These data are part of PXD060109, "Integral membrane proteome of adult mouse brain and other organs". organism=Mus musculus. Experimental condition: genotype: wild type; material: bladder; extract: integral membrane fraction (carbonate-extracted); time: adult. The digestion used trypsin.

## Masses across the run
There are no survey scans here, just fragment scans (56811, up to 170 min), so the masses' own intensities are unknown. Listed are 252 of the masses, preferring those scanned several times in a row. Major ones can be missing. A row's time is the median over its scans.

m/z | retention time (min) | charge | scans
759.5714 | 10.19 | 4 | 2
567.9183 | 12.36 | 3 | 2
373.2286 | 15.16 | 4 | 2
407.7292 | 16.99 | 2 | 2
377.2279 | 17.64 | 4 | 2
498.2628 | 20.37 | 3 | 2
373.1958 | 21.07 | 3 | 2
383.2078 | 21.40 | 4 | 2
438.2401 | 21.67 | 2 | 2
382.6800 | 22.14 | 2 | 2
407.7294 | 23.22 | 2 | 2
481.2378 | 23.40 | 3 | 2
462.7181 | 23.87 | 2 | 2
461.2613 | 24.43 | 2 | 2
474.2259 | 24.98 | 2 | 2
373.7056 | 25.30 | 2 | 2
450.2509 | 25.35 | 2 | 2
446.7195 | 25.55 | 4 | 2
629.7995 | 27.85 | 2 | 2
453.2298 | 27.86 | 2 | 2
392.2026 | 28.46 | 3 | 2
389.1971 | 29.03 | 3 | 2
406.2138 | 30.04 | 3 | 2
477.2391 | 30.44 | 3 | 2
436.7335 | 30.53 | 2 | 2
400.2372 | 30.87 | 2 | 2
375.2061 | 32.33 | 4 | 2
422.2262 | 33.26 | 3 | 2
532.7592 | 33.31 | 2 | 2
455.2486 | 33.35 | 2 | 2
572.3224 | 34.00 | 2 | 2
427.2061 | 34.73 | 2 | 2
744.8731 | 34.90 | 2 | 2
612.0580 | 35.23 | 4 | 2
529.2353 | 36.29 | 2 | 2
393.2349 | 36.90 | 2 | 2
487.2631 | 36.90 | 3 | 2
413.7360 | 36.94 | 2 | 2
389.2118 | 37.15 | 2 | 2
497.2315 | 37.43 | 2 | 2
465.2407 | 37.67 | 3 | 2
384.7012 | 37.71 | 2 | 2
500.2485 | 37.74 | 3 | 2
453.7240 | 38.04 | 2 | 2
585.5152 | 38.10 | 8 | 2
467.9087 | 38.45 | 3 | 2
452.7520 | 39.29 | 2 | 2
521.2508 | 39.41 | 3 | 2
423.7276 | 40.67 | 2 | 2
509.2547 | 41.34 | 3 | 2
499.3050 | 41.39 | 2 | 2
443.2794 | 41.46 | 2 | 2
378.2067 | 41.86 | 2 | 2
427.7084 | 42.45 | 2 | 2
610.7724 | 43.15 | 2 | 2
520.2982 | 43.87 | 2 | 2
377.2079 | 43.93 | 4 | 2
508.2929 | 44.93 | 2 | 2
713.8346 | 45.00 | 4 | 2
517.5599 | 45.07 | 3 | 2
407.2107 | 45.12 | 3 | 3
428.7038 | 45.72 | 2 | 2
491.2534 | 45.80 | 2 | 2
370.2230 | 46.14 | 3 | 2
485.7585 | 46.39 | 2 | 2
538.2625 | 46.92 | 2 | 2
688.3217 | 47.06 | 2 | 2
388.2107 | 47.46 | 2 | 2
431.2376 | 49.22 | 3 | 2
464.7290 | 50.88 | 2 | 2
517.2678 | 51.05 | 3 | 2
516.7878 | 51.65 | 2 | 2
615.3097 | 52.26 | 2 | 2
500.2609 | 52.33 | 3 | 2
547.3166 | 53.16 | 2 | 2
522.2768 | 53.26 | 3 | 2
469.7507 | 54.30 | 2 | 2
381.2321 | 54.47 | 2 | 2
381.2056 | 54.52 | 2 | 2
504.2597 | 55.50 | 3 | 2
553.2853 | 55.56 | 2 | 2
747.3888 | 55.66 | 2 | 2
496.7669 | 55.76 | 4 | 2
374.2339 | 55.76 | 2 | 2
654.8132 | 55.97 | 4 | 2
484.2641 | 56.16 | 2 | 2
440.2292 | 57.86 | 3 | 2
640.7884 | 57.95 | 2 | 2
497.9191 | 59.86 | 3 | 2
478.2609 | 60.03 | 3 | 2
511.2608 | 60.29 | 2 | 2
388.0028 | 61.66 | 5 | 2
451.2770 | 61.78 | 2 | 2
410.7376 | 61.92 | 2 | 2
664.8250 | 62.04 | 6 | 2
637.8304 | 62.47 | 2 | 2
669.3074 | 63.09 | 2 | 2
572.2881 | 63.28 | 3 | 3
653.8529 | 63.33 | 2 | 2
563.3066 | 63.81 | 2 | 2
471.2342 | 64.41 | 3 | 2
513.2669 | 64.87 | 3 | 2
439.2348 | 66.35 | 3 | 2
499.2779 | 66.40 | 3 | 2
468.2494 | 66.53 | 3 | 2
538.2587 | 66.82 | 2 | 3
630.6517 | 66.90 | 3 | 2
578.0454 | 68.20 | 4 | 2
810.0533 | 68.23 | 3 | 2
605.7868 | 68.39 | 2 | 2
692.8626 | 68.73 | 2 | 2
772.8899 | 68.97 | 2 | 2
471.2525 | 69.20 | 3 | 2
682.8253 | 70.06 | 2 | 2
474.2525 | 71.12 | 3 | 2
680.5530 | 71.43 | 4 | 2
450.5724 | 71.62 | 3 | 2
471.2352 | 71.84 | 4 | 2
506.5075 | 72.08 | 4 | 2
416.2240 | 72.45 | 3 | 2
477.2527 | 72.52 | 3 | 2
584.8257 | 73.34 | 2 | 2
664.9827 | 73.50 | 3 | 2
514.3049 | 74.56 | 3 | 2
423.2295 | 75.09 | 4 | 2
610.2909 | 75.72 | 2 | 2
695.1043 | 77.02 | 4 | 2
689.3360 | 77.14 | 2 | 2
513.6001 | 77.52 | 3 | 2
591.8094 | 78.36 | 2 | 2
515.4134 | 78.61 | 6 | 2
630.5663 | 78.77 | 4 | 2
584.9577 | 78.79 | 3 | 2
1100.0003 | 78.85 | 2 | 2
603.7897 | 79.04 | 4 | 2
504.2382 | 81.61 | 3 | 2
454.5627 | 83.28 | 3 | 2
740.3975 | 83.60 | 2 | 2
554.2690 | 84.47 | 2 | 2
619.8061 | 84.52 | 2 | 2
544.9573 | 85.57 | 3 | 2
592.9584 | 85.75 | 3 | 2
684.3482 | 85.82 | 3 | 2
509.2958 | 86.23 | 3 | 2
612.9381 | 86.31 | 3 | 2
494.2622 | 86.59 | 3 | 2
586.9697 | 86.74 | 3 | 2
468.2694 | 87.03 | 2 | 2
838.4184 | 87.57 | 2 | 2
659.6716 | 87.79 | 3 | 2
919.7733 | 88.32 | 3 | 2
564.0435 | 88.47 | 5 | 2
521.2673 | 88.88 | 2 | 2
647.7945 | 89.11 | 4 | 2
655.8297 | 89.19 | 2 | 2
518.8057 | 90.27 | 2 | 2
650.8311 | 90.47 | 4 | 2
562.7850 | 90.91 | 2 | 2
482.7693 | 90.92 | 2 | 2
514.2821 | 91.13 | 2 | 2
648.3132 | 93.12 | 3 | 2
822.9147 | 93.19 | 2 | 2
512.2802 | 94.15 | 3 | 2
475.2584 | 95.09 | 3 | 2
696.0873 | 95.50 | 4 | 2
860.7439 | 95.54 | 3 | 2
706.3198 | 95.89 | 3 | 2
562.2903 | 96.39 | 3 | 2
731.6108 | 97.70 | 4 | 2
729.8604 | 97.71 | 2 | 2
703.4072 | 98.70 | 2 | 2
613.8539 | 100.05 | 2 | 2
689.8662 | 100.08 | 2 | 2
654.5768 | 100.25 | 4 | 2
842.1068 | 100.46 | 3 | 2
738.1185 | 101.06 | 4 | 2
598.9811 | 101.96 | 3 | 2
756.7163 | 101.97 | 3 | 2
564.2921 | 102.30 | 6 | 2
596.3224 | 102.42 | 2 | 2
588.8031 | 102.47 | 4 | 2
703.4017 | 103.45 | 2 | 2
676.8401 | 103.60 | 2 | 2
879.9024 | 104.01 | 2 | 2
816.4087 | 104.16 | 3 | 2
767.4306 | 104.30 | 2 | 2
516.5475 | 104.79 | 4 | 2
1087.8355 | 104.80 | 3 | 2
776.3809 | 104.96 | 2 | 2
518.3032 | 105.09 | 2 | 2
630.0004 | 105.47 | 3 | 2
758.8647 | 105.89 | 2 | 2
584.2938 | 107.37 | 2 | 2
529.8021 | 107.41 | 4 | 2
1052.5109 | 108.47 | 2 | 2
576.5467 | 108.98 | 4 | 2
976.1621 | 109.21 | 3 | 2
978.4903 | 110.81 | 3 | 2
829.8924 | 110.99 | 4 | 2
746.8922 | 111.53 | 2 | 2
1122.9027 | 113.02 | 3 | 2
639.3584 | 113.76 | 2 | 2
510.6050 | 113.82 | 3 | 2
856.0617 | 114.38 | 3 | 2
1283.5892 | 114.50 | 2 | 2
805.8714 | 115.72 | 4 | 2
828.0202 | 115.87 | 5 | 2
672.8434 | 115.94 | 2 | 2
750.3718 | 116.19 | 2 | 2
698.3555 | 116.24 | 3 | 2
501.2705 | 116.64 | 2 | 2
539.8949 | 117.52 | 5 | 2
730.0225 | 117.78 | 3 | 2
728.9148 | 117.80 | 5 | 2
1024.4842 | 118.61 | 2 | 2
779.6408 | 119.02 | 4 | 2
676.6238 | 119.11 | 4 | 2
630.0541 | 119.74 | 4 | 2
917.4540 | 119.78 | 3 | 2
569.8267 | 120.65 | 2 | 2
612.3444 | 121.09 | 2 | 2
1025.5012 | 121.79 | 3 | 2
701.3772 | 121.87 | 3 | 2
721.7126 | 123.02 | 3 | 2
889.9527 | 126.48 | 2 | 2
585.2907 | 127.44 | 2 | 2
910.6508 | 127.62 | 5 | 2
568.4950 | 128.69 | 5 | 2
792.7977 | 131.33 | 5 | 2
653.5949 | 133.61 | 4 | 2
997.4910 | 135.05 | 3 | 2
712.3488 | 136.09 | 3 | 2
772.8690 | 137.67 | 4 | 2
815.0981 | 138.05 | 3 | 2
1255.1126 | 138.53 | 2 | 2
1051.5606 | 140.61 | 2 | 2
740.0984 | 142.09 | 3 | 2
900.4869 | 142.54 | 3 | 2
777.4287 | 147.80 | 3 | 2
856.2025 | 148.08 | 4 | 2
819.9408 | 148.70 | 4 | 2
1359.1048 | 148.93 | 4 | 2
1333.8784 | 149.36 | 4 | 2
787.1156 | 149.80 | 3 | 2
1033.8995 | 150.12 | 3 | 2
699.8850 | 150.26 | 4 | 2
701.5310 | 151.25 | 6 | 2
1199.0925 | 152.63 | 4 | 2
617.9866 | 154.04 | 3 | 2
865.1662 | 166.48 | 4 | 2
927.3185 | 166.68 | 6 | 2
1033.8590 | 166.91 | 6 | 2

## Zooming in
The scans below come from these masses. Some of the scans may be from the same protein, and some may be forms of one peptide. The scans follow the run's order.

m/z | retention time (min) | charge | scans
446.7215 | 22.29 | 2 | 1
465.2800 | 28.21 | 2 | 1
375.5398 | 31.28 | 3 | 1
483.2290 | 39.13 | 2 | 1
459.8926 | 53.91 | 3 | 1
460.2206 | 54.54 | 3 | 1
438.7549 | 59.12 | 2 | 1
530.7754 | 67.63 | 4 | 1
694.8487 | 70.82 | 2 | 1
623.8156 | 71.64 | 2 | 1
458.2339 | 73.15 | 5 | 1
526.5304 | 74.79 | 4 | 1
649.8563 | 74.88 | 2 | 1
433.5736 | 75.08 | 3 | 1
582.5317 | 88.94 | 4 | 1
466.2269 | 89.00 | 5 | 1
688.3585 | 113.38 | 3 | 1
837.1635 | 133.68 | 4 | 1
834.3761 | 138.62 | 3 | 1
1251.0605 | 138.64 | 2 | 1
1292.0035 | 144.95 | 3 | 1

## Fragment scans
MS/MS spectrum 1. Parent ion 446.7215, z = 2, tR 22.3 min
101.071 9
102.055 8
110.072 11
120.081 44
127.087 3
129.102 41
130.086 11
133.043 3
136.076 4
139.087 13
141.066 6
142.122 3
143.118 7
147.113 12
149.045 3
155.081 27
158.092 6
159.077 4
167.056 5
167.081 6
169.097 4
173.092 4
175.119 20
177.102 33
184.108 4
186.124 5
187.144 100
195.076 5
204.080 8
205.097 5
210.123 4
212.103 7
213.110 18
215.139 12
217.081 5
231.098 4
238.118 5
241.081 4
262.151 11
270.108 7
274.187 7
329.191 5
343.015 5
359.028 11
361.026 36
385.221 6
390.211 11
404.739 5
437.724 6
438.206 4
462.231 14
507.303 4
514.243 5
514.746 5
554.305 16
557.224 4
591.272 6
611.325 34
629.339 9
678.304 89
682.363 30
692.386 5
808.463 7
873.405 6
What it could be: {"TISEAESR": 0.99}
What each peak is: 102.06 immonium E, 158.09 y1-NH3, 175.12 y1, 187.14 a2, 215.14 b2, 262.15 y2, 438.21 p-NH3 2+, 462.23 y4, 591.27 y5, 678.30 y6

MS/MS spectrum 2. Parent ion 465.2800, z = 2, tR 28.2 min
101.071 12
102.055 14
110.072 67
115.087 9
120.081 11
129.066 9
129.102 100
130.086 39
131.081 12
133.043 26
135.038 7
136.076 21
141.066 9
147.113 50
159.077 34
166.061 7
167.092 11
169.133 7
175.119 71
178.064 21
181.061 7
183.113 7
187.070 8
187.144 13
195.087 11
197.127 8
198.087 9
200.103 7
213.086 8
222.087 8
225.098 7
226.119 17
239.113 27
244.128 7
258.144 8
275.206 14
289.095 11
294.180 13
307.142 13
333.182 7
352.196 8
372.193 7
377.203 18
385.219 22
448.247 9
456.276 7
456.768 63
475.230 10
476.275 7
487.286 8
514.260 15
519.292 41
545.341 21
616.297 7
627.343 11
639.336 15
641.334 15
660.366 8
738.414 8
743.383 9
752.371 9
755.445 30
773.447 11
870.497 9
What it could be: {"RLDELKR": 0.99}
What each peak is: 102.06 immonium E, 175.12 y1, 385.22 b3, 456.28 p-H2O 2+, 456.77 p-NH3 2+, 514.26 b4, 545.34 y4, 627.34 b5, 660.37 y5, 738.41 b6-NH3, 755.45 b6, 773.45 y6

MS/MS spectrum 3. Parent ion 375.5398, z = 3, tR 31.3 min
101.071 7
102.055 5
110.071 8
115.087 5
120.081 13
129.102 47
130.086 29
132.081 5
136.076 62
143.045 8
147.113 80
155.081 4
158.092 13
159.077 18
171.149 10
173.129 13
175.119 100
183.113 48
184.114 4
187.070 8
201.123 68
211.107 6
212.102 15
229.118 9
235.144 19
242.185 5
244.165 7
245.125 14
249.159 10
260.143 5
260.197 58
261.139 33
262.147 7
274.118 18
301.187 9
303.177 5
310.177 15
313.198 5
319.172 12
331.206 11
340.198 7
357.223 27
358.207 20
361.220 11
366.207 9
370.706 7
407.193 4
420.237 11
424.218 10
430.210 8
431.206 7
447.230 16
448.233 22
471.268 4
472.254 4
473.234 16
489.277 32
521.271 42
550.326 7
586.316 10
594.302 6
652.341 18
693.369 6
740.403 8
What it could be: {"DAVVGRPPADK": 0.90}
What each peak is: 129.10 y1-H2O, 130.09 y1-NH3, 147.11 y1, 159.08 a2, 187.07 b2, 370.71 y7 2+, 420.24 y8 2+, 424.22 b5-H2O, 740.40 y7

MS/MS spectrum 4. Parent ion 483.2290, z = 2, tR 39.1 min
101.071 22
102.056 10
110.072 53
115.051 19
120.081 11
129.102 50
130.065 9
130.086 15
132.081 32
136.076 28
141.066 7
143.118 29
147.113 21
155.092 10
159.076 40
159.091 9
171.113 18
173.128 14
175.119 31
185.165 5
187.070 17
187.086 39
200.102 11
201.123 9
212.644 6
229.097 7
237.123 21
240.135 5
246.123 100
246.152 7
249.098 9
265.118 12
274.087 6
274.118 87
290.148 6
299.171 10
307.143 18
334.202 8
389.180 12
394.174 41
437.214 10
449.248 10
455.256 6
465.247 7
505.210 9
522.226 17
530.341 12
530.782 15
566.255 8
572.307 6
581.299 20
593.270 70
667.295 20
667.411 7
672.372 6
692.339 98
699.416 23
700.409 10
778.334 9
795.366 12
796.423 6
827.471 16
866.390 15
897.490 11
What it could be: {"SWVAQSC(cam)K": 0.99}
What each peak is: 101.07 immonium Q, 129.10 y1-H2O, 130.09 y1-NH3, 147.11 y1, 159.09 immonium W, 246.12 a2, 274.12 b2, 299.17 int. VAQ, 307.14 y2, 394.17 y3, 505.21 y4-NH3, 593.27 y5, 692.34 y6

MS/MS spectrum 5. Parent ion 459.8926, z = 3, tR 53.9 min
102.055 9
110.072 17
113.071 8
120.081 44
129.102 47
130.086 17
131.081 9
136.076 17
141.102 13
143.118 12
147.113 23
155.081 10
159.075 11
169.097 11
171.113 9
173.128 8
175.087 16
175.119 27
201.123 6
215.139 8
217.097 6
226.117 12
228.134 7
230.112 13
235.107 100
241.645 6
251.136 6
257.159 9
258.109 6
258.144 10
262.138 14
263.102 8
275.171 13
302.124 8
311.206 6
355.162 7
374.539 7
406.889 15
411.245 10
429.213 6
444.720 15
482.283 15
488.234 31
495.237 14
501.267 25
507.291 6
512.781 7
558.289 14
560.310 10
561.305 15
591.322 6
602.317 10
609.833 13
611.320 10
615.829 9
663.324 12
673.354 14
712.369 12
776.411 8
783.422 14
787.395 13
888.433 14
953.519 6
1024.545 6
What it could be: {"DFGGITNGKPEDK": 0.99}
What each peak is: 102.06 immonium E, 120.08 immonium F, 129.10 y1-H2O, 130.09 y1-NH3, 147.11 y1, 228.13 int. GGI, 235.11 a2, 262.14 y2, 263.10 b2, 444.72 y8 2+, 488.23 y4, 501.27 y9 2+, 558.29 y11 2+, 673.35 y6, 787.40 y7, 888.43 y8
Likely co-fragmented peptide: GTPPAGLATEAHVR, charge 3, m/z 459.58; its peaks: 159.08 b2, 175.12 y1, 411.25 y3, 482.28 y4, 712.37 y6, 953.52 y9

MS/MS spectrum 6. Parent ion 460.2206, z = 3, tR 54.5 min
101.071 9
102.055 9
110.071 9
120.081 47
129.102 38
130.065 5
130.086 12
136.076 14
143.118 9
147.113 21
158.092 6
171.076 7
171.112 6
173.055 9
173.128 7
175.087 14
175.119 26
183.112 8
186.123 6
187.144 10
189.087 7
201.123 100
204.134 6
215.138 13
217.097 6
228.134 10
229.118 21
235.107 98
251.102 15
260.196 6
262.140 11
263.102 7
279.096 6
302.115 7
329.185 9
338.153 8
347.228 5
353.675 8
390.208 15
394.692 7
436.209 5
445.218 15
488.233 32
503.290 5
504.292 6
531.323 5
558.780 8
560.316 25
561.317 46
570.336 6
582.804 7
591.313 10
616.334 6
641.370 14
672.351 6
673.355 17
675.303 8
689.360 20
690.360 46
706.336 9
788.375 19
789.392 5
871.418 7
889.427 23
Against scan 5, the neutral mass is about 0.98 Da heavier. Recurring here: that scan's b2, y1, y2, y4 and y6. Moved by the same mass, divided by the ion's charge: scan 5's y7 to 788.38, y8 to 889.43, y8 2+ to 445.22, y11 2+ to 558.78.
What it could be: {"DFGGITN(deam)GKPEDK": 0.99}
What each peak is: 102.06 immonium E, 120.08 immonium F, 129.10 y1-H2O, 130.09 y1-NH3, 147.11 y1, 228.13 int. GGI, 235.11 a2, 262.14 y2, 263.10 b2, 302.12 b3-H2O, 329.19 int. GGIT, 394.69 y7 2+, 436.21 y8-H2O 2+, 445.22 y8 2+, 488.23 y4, 558.78 y11 2+, 616.33 y5, 673.36 y6, 788.38 y7, 871.42 y8-H2O, 889.43 y8

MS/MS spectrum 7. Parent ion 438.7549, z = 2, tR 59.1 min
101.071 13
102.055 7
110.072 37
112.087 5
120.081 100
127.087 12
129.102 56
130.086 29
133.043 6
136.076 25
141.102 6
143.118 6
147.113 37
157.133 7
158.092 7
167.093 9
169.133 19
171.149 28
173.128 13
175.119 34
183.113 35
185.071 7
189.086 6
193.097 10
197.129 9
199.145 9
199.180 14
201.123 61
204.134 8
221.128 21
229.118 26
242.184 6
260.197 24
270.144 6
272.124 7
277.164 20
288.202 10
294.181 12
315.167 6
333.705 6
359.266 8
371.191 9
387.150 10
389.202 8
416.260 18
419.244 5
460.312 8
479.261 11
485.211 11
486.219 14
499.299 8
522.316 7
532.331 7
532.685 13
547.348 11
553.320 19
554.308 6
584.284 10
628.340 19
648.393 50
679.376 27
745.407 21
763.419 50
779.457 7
What it could be: {"LDTSTVLK": 0.99}
What each peak is: 129.10 y1-H2O, 130.09 y1-NH3, 147.11 y1, 201.12 a2, 229.12 b2, 242.18 y2-H2O, 260.20 y2, 359.27 y3, 389.20 int. TSTV, 460.31 y4, 547.35 y5, 648.39 y6, 745.41 y7-H2O, 763.42 y7

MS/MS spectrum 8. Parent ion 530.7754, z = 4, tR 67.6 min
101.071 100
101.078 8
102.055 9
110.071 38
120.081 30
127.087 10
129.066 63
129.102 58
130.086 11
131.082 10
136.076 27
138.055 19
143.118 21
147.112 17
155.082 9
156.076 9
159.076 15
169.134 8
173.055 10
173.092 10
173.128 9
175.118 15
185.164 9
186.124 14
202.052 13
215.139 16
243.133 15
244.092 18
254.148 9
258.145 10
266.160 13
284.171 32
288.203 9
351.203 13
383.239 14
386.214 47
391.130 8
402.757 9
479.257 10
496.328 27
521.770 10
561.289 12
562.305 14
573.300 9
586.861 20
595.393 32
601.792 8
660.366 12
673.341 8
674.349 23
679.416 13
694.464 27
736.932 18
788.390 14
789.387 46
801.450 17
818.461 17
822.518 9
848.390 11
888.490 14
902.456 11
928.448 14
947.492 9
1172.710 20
What it could be: {"GAGDAM(ox)EN(deam)GKPGPVQVVLVHK": 0.98}
What each peak is: 101.07 a2, 102.06 immonium E, 110.07 immonium H, 129.07 b2, 129.10 y1-H2O, 130.09 y1-NH3, 147.11 y1, 244.09 int. AGD, 254.15 int. GPV, 266.16 y2-H2O, 284.17 y2, 351.20 int. PGPV, 383.24 y3, 391.13 int. GDAM(ox), 496.33 y4, 586.86 y11 2+, 595.39 y5, 679.42 y13 2+, 694.46 y6, 736.93 y14 2+, 801.45 y15 2+, 822.52 y7, 1172.71 y11

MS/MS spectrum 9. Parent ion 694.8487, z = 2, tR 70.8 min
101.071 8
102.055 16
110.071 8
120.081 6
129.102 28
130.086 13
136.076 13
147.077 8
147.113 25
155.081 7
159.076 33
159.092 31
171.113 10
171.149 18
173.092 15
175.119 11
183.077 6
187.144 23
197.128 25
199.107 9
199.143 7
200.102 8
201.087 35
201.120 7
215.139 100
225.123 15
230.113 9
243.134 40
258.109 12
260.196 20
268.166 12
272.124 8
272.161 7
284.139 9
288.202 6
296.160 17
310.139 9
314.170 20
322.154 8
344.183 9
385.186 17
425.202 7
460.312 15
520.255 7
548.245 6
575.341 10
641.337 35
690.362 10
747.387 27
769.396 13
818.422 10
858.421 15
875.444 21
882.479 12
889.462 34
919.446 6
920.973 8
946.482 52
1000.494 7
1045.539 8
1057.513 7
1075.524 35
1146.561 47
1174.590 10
What it could be: {"ELAEAQD(cam)DSILK": 0.70}
What each peak is: 101.07 immonium Q, 102.06 a1, 129.10 y1-H2O, 130.09 y1-NH3, 147.11 y1, 173.09 int. AE-CO, 183.08 int. AE-H2O, 200.10 int. AQ, 201.09 int. AE, 215.14 a2, 225.12 b2-H2O, 243.13 b2, 260.20 y2, 272.12 int. AEA, 296.16 b3-H2O, 314.17 b3, 425.20 b4-H2O, 460.31 y4, 575.34 y5, 747.39 y6, 858.42 y7-NH3, 875.44 y7, 946.48 y8, 1057.51 y9-H2O, 1075.52 y9, 1146.56 y10

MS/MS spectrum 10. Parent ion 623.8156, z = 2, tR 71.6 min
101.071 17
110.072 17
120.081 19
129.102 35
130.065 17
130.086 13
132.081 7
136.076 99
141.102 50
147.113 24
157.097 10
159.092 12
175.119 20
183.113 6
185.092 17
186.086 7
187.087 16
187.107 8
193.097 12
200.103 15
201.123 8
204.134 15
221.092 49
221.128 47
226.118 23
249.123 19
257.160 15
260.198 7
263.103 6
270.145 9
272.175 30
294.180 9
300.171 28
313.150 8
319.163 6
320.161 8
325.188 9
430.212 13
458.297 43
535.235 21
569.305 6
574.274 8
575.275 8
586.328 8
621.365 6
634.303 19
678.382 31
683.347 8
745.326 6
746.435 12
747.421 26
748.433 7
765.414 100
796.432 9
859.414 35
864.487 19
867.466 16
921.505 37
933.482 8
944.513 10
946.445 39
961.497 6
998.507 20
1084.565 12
What it could be: {"TFMALNHGLDK": 0.95}
What each peak is: 110.07 immonium H, 120.08 immonium F, 129.10 y1-H2O, 130.09 y1-NH3, 147.11 y1, 221.13 a2, 249.12 b2, 569.31 y5, 683.35 y6, 796.43 y7, 867.47 y8, 998.51 y9
Likely co-fragmented peptide: LWSPQVSEDGK, charge 2, m/z 623.31; its peaks: 204.13 y2, 300.17 b2, 319.16 y3, 535.24 y5, 634.30 y6, 859.41 y8, 946.45 y9

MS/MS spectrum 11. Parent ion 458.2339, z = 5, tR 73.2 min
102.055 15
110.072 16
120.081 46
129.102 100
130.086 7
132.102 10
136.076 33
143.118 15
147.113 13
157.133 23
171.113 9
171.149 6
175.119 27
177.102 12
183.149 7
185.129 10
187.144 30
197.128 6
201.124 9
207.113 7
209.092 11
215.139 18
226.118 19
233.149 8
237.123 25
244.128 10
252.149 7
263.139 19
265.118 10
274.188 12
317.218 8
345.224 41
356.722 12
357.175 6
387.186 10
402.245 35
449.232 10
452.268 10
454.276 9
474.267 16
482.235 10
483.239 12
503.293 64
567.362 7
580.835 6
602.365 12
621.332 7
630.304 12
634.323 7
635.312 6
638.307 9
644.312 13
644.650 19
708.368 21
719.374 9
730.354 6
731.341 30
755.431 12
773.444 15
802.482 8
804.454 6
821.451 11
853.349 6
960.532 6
What it could be: {"IDKPLC(pam)HSEDEKLSFEAVR": 0.60}
What each peak is: 102.06 immonium E, 110.07 immonium H, 120.08 immonium F, 175.12 y1, 201.12 a2, 274.19 y2, 345.22 y3, 474.27 y4, 621.33 y5, 644.31 y16 3+, 644.65 y16 3+ iso1, 708.37 y6, 821.45 y7

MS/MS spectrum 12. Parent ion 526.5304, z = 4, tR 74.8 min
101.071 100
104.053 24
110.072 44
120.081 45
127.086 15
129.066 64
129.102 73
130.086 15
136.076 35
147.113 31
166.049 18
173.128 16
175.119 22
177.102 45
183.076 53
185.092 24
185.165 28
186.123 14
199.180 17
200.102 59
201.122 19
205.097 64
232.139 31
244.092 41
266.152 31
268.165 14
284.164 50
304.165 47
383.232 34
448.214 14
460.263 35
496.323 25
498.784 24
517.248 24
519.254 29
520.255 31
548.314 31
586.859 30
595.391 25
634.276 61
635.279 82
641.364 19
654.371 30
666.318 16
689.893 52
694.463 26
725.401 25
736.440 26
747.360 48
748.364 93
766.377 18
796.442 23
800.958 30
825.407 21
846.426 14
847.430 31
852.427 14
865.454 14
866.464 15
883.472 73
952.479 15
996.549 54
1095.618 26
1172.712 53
Compared with scan 8, the neutral mass is about 16.98 Da lighter. The peaks in common include that scan's b2, y1, y4, y5, y6, y11 and y11 2+.
What it could be: {"GAGDAMENGKPGPVQVVLVHK": 0.90}
What each peak is: 101.07 a2, 104.05 immonium M, 110.07 immonium H, 129.07 b2, 129.10 y1-H2O, 130.09 y1-NH3, 147.11 y1, 244.09 int. AGD, 496.32 y4, 586.86 y11 2+, 595.39 y5, 694.46 y6, 736.44 y14 2+, 800.96 y15 2+, 852.43 b18-NH3 2+, 1172.71 y11
Likely co-fragmented peptide: GFVLDATDGR, charge 2, m/z 525.76; its peaks: 175.12 y1, 205.10 b2, 232.14 y2, 304.17 b3, 448.21 y4, 519.25 y5, 634.28 y6, 747.36 y7, 846.43 y8

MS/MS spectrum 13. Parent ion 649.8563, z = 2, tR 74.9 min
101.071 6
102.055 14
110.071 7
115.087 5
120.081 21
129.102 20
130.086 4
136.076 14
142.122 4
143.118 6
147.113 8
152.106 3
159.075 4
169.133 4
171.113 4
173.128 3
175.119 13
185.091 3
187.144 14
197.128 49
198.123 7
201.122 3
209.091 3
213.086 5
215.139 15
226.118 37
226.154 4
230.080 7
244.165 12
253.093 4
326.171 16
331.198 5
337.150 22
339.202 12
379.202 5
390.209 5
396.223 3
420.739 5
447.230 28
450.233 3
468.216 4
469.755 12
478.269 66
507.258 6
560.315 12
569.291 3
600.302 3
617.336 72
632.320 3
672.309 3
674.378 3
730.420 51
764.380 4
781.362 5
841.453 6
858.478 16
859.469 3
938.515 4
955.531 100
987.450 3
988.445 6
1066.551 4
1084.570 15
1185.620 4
What it could be: {"LTEPQLGLGSQR": 0.99}
What each peak is: 101.07 immonium Q, 102.06 immonium E, 143.12 int. LG-CO, 171.11 int. LG, 175.12 y1, 187.14 a2, 197.13 b2-H2O, 198.12 int. PQ-CO, 215.14 b2, 226.12 int. PQ, 326.17 b3-H2O, 339.20 int. PQL, 390.21 y3, 396.22 int. PQLG, 420.74 y8-H2O 2+, 447.23 y4, 469.76 y9-NH3 2+, 478.27 y9 2+, 560.32 y5, 569.29 b5, 617.34 y6, 730.42 y7, 841.45 y8-NH3, 858.48 y8, 955.53 y9, 1084.57 y10, 1185.62 y11

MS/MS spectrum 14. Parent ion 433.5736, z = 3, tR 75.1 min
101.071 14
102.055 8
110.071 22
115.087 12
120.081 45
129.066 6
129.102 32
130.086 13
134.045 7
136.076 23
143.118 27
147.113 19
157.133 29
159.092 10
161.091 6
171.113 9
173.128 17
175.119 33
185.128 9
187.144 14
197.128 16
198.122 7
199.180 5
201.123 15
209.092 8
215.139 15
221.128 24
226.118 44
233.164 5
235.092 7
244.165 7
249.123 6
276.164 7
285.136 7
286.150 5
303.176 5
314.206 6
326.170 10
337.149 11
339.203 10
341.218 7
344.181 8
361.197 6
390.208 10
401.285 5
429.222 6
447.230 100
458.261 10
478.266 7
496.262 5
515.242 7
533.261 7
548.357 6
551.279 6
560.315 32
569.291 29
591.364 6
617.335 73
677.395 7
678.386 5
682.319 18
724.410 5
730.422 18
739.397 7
Same neutral mass as scan 13, at another charge and at about the same time. Recurring here: that scan's b5, y1, y3, y4, y5, y6, y7 and y9 2+.
What it could be: {"LTEPQLGLGSQR": 0.99}
What each peak is: 101.07 immonium Q, 102.06 immonium E, 143.12 int. LG-CO, 171.11 int. LG, 175.12 y1, 187.14 a2, 197.13 b2-H2O, 198.12 int. PQ-CO, 215.14 b2, 226.12 int. PQ, 286.15 y2-NH3, 303.18 y2, 326.17 b3-H2O, 339.20 int. PQL, 341.22 int. LGLG, 344.18 b3, 390.21 y3, 429.22 y4-H2O, 447.23 y4, 478.27 y9 2+, 551.28 b5-H2O, 560.32 y5, 569.29 b5, 617.34 y6, 730.42 y7, 739.40 b7

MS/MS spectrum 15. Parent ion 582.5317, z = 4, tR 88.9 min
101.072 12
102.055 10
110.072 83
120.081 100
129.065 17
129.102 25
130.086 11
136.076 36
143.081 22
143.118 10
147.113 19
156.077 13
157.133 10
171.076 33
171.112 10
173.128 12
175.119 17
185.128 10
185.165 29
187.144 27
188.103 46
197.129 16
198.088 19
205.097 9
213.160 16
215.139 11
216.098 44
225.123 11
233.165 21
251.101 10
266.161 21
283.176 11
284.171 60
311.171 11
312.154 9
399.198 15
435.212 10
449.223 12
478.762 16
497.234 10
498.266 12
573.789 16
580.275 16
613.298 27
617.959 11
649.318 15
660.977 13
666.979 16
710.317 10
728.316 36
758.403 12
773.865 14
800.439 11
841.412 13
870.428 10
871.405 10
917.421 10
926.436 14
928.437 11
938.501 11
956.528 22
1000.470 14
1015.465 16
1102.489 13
What it could be: {"NTLFGTFHVAHSSSLDDVDHK": 0.99}
What each peak is: 110.07 immonium H, 120.08 immonium F, 129.10 y1-H2O, 130.09 y1-NH3, 143.12 int. VA-CO, 147.11 y1, 171.11 int. VA, 187.14 int. TL-CO, 188.10 a2, 197.13 int. TL-H2O, 198.09 b2-H2O, 205.10 int. FG, 215.14 int. TL, 216.10 b2, 266.16 y2-H2O, 284.17 y2, 311.17 b3-H2O, 312.15 b3-NH3, 399.20 y3, 498.27 y4, 613.30 y5, 617.96 y17 3+, 666.98 y18 3+, 710.32 y6-H2O, 728.32 y6, 773.87 y14 2+, 841.41 y7, 917.42 y17-H2O 2+, 926.44 y17 2+, 928.44 y8, 1015.47 y9, 1102.49 y10

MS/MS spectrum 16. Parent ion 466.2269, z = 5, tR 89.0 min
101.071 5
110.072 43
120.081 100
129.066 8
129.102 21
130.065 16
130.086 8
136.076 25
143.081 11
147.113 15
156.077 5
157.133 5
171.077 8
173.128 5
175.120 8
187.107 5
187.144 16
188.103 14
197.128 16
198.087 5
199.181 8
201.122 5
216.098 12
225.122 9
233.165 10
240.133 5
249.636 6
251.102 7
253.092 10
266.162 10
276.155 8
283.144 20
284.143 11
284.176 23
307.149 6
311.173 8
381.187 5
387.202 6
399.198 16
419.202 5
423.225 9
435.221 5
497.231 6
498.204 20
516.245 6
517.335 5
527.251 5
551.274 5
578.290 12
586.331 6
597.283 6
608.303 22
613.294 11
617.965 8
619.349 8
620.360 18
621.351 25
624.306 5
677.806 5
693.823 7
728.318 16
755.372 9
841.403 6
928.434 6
Same neutral mass as scan 15, in a different charge state and at about the same time. Recurring here: that scan's b2, y1, y3, y5, y6, y7, y8 and y17 3+.
What it could be: {"NTLFGTFHVAHSSSLDDVDHK": 0.99}
What each peak is: 110.07 immonium H, 120.08 immonium F, 129.10 y1-H2O, 130.09 y1-NH3, 147.11 y1, 173.13 int. SL-CO, 188.10 a2, 198.09 b2-H2O, 201.12 int. SL, 216.10 b2, 249.64 y4 2+, 253.09 int. DH, 266.16 y2-H2O, 307.15 y5 2+, 311.17 b3-H2O, 381.19 y3-H2O, 399.20 y3, 516.25 y14 3+, 613.29 y5, 617.97 y17 3+, 728.32 y6, 841.40 y7, 928.43 y8

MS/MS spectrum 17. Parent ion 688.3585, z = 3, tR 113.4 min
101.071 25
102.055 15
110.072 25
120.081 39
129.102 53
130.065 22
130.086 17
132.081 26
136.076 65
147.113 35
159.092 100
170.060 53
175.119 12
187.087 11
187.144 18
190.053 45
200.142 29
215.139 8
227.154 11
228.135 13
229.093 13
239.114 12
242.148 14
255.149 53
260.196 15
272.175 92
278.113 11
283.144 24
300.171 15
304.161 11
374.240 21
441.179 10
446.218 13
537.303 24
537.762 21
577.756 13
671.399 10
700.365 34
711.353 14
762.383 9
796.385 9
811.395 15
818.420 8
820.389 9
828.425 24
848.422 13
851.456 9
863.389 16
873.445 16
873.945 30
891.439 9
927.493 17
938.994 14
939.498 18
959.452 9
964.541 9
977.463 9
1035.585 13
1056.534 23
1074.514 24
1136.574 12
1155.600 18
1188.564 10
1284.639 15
What it could be: {"WLQLTHEVEVQYYNIK": 0.99}
What each peak is: 101.07 immonium Q, 102.06 immonium E, 110.07 immonium H, 129.10 y1-H2O, 130.09 y1-NH3, 136.08 immonium Y, 147.11 y1, 159.09 immonium W, 187.14 int. LT-CO, 215.14 int. LT, 228.14 int. VQ, 239.11 int. TH, 242.15 int. LQ, 260.20 y2, 272.18 a2, 278.11 int. YN, 300.17 b2, 374.24 y3, 441.18 int. YYN, 446.22 b7-NH3 2+, 537.30 y4, 700.37 y5, 711.35 y11 2+, 811.40 y6-NH3, 818.42 y13 2+, 828.43 y6, 873.45 y14-H2O 2+, 873.95 y14-NH3 2+, 891.44 b7-NH3, 927.49 y7, 938.99 y15 2+, 939.50 y15 2+ iso1, 1056.53 y8, 1136.57 b9, 1155.60 y9, 1284.64 y10

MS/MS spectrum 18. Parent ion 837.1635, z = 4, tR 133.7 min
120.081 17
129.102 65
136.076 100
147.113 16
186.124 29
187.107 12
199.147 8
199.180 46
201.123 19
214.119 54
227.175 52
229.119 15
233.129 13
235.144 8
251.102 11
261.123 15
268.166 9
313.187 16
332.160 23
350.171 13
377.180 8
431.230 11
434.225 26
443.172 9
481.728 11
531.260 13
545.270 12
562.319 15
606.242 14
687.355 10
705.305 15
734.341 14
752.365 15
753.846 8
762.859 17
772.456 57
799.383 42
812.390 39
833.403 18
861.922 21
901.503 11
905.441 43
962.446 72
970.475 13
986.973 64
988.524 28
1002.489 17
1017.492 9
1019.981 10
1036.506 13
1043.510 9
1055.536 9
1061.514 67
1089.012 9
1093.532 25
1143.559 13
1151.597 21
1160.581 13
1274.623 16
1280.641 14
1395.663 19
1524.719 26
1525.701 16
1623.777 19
What it could be: {"DLKPETDYVVNVYSVVEDEYSEPLKGTEK": 0.99}
What each peak is: 129.10 y1-H2O, 136.08 immonium Y, 147.11 y1, 186.12 int. KG, 187.11 int. SV, 201.12 a2, 214.12 int. VN, 229.12 b2, 251.10 int. YS, 313.19 int. VVN, 332.16 int. VYS-H2O, 350.17 int. VYS, 377.18 int. NVY, 434.23 y4, 481.73 b8 2+, 531.26 b9 2+, 562.32 y5, 606.24 int. PETDY, 687.36 b12 2+, 705.31 int. PETDYV, 753.85 y13-H2O 2+, 762.86 y13 2+, 772.46 y7, 799.38 b7, 812.39 b14 2+, 861.92 b15 2+, 901.50 y8, 905.44 y16 2+, 962.45 b8, 986.97 y17 2+, 988.52 y9, 1036.51 y18 2+, 1043.51 b9-H2O, 1061.51 b9, 1089.01 b19-H2O 2+, 1093.53 y19 2+, 1143.56 b10-NH3, 1151.60 y10, 1160.58 b10, 1274.62 b11, 1280.64 y11, 1395.66 y12, 1524.72 y13, 1623.78 b14

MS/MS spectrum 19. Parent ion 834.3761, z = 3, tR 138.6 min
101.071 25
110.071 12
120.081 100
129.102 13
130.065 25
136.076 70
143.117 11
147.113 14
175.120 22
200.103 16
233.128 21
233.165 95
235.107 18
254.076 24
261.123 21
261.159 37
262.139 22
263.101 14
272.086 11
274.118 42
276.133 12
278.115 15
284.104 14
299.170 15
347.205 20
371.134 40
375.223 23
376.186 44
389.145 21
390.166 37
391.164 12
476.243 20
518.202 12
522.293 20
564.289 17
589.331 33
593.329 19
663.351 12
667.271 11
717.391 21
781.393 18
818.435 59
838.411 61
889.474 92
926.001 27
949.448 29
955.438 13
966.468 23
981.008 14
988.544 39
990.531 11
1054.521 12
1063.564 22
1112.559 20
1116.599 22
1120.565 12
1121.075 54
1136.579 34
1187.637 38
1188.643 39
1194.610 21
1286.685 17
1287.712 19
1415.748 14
What it could be: {"DWSFPYEYNYGLQGGMAFLDK": 0.99}
What each peak is: 101.07 immonium Q, 120.08 immonium F, 129.10 y1-H2O, 136.08 immonium Y, 147.11 y1, 262.14 y2, 274.12 a2, 284.10 b2-H2O, 299.17 int. GLQ, 371.13 b3-H2O, 375.22 y3, 376.19 int. FLD, 389.15 b3, 390.17 int. PYE, 518.20 b4-H2O, 522.29 y4, 593.33 y5, 667.27 int. PYEYN, 781.39 y7, 838.41 y8, 949.45 y9-NH3, 966.47 y9, 1136.58 y11

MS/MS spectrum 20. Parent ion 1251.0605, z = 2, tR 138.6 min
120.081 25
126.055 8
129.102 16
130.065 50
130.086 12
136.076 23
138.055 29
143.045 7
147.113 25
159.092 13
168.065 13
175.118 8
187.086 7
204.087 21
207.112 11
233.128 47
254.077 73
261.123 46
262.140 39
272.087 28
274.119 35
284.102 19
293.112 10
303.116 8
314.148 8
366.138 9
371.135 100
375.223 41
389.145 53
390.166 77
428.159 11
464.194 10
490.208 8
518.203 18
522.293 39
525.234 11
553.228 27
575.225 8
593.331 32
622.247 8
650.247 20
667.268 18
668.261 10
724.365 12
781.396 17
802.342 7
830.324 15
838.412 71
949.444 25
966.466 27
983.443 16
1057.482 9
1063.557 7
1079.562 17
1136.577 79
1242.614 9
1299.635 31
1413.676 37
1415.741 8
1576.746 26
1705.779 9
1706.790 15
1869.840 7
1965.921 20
Same neutral mass as scan 19, in a different charge state and at about the same time. Shared peaks include scan 19's y2, y3, y4, y5, y7, y8, y9 and y11.
What it could be: {"DWSFPYEYNYGLQGGMAFLDK": 0.99}
What each peak is: 120.08 immonium F, 129.10 y1-H2O, 130.09 y1-NH3, 136.08 immonium Y, 147.11 y1, 159.09 immonium W, 233.13 int. PY-CO, 261.12 int. PY, 262.14 y2, 274.12 a2, 284.10 b2-H2O, 293.11 int. YE, 371.14 b3-H2O, 375.22 y3, 389.15 b3, 390.17 int. PYE, 518.20 b4-H2O, 522.29 y4, 553.23 int. PYEY, 593.33 y5, 667.27 int. PYEYN, 724.37 y6, 781.40 y7, 838.41 y8, 949.44 y9-NH3, 966.47 y9, 983.44 y17 2+, 1079.56 y10, 1136.58 y11, 1299.64 y12, 1413.68 y13, 1576.75 y14, 1705.78 y15, 1706.79 y15 iso1, 1965.92 y17

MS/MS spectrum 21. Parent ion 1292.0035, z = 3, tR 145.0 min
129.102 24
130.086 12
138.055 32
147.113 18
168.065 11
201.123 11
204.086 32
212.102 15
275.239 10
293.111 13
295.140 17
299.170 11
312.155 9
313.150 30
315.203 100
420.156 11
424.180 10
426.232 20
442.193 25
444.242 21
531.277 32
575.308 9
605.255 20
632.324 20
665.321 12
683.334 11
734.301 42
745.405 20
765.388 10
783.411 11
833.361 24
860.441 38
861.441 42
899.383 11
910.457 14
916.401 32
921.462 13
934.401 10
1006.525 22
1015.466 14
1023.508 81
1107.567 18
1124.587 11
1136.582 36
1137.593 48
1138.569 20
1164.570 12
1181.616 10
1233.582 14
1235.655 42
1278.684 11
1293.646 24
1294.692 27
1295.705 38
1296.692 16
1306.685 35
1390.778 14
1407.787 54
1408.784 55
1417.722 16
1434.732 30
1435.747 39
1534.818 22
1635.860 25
What it could be: {"VGPTVNDVQLTGLLPNTEYEVTVQAVLYDLTSEPAK": 0.99}
What each peak is: 129.10 a2, 130.09 y1-NH3, 147.11 y1, 201.12 y2-NH3, 212.10 int. PN, 293.11 int. EY, 295.14 int. PNT-H2O, 299.17 int. VQA, 313.15 int. PNT, 315.20 y3, 426.23 y4-H2O, 442.19 int. PNTE, 444.24 y4, 531.28 y5, 605.26 int. PNTEY, 632.32 y6, 665.32 b7-H2O, 683.33 b7, 734.30 int. PNTEYE, 745.41 y7, 765.39 b8-NH3, 860.44 y8, 861.44 y8 iso1, 910.46 b9, 1006.53 b10-NH3, 1023.51 y9, 1107.57 b11-NH3, 1124.59 b11, 1136.58 y10, 1137.59 y10 iso1, 1164.57 b12-NH3, 1181.62 b12, 1235.66 y11, 1294.69 b13, 1295.71 b13 iso1, 1306.69 y12, 1390.78 b14-NH3, 1407.79 b14, 1408.78 b14 iso1, 1417.72 y13-NH3, 1434.73 y13, 1435.75 y13 iso1

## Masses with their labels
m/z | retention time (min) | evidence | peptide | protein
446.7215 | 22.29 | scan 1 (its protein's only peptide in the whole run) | TISEAESR | Tvp23b (rests on one peptide)
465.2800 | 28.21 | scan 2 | RLDELKR | Atp5me (or a close relative)
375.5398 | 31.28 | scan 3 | DAVVGRPPADK | Atl3
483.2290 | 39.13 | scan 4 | SWVAQSC(cam)K | Fzd1
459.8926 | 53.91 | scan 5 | DFGGITNGKPEDK | Acad9
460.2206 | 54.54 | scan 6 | DFGGITN(deam)GKPEDK | Acad9
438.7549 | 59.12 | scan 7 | LDTSTVLK | Col12a1
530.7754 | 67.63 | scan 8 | GAGDAM(ox)EN(deam)GKPGPVQVVLVHK | Atl3
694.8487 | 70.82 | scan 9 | ELAEAQD(cam)DSILK (uncertain) | Atp5me, if the peptide is right
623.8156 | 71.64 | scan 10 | TFMALNHGLDK | Stim1
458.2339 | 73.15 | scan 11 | IDKPLC(pam)HSEDEKLSFEAVR (uncertain) | Stim1, if the peptide is right
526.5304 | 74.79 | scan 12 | GAGDAMENGKPGPVQVVLVHK | Atl3
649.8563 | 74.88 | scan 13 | LTEPQLGLGSQR | Stim1
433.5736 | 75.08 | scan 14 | LTEPQLGLGSQR | Stim1
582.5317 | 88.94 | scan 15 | NTLFGTFHVAHSSSLDDVDHK | Stim1
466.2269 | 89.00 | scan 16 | NTLFGTFHVAHSSSLDDVDHK | Stim1
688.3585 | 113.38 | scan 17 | WLQLTHEVEVQYYNIK | Stim1 (or a close relative)
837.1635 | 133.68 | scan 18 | DLKPETDYVVNVYSVVEDEYSEPLKGTEK | Col12a1
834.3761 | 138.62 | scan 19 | DWSFPYEYNYGLQGGMAFLDK | Atl3
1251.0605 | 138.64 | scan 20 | DWSFPYEYNYGLQGGMAFLDK | Atl3
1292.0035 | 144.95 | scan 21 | VGPTVNDVQLTGLLPNTEYEVTVQAVLYDLTSEPAK | Col12a1

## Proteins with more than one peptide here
- Scans 3, 8, 12, 19 and 20: 3 peptides of Atlastin-3 (Atl3, Q91YH5). These scans cover residues 14-34, 214-234 and 528-538 of its 541 residues.
- Scans 7, 18 and 21: 3 peptides of Collagen alpha-1(XII) chain (Col12a1, Q60847). These scans cover residues 1435-1471 and 1523-1558 of its 3120 residues.
- Scans 10, 13, 14, 15, 16 and 17: 4 peptides of Stromal interaction molecule 1 (Stim1, P70302). These scans cover residues 350-365, 388-408, 503-514 and 582-592 of its 685 residues. 1 of the peptides could also come from a close relative. Scan 11 may belong here too.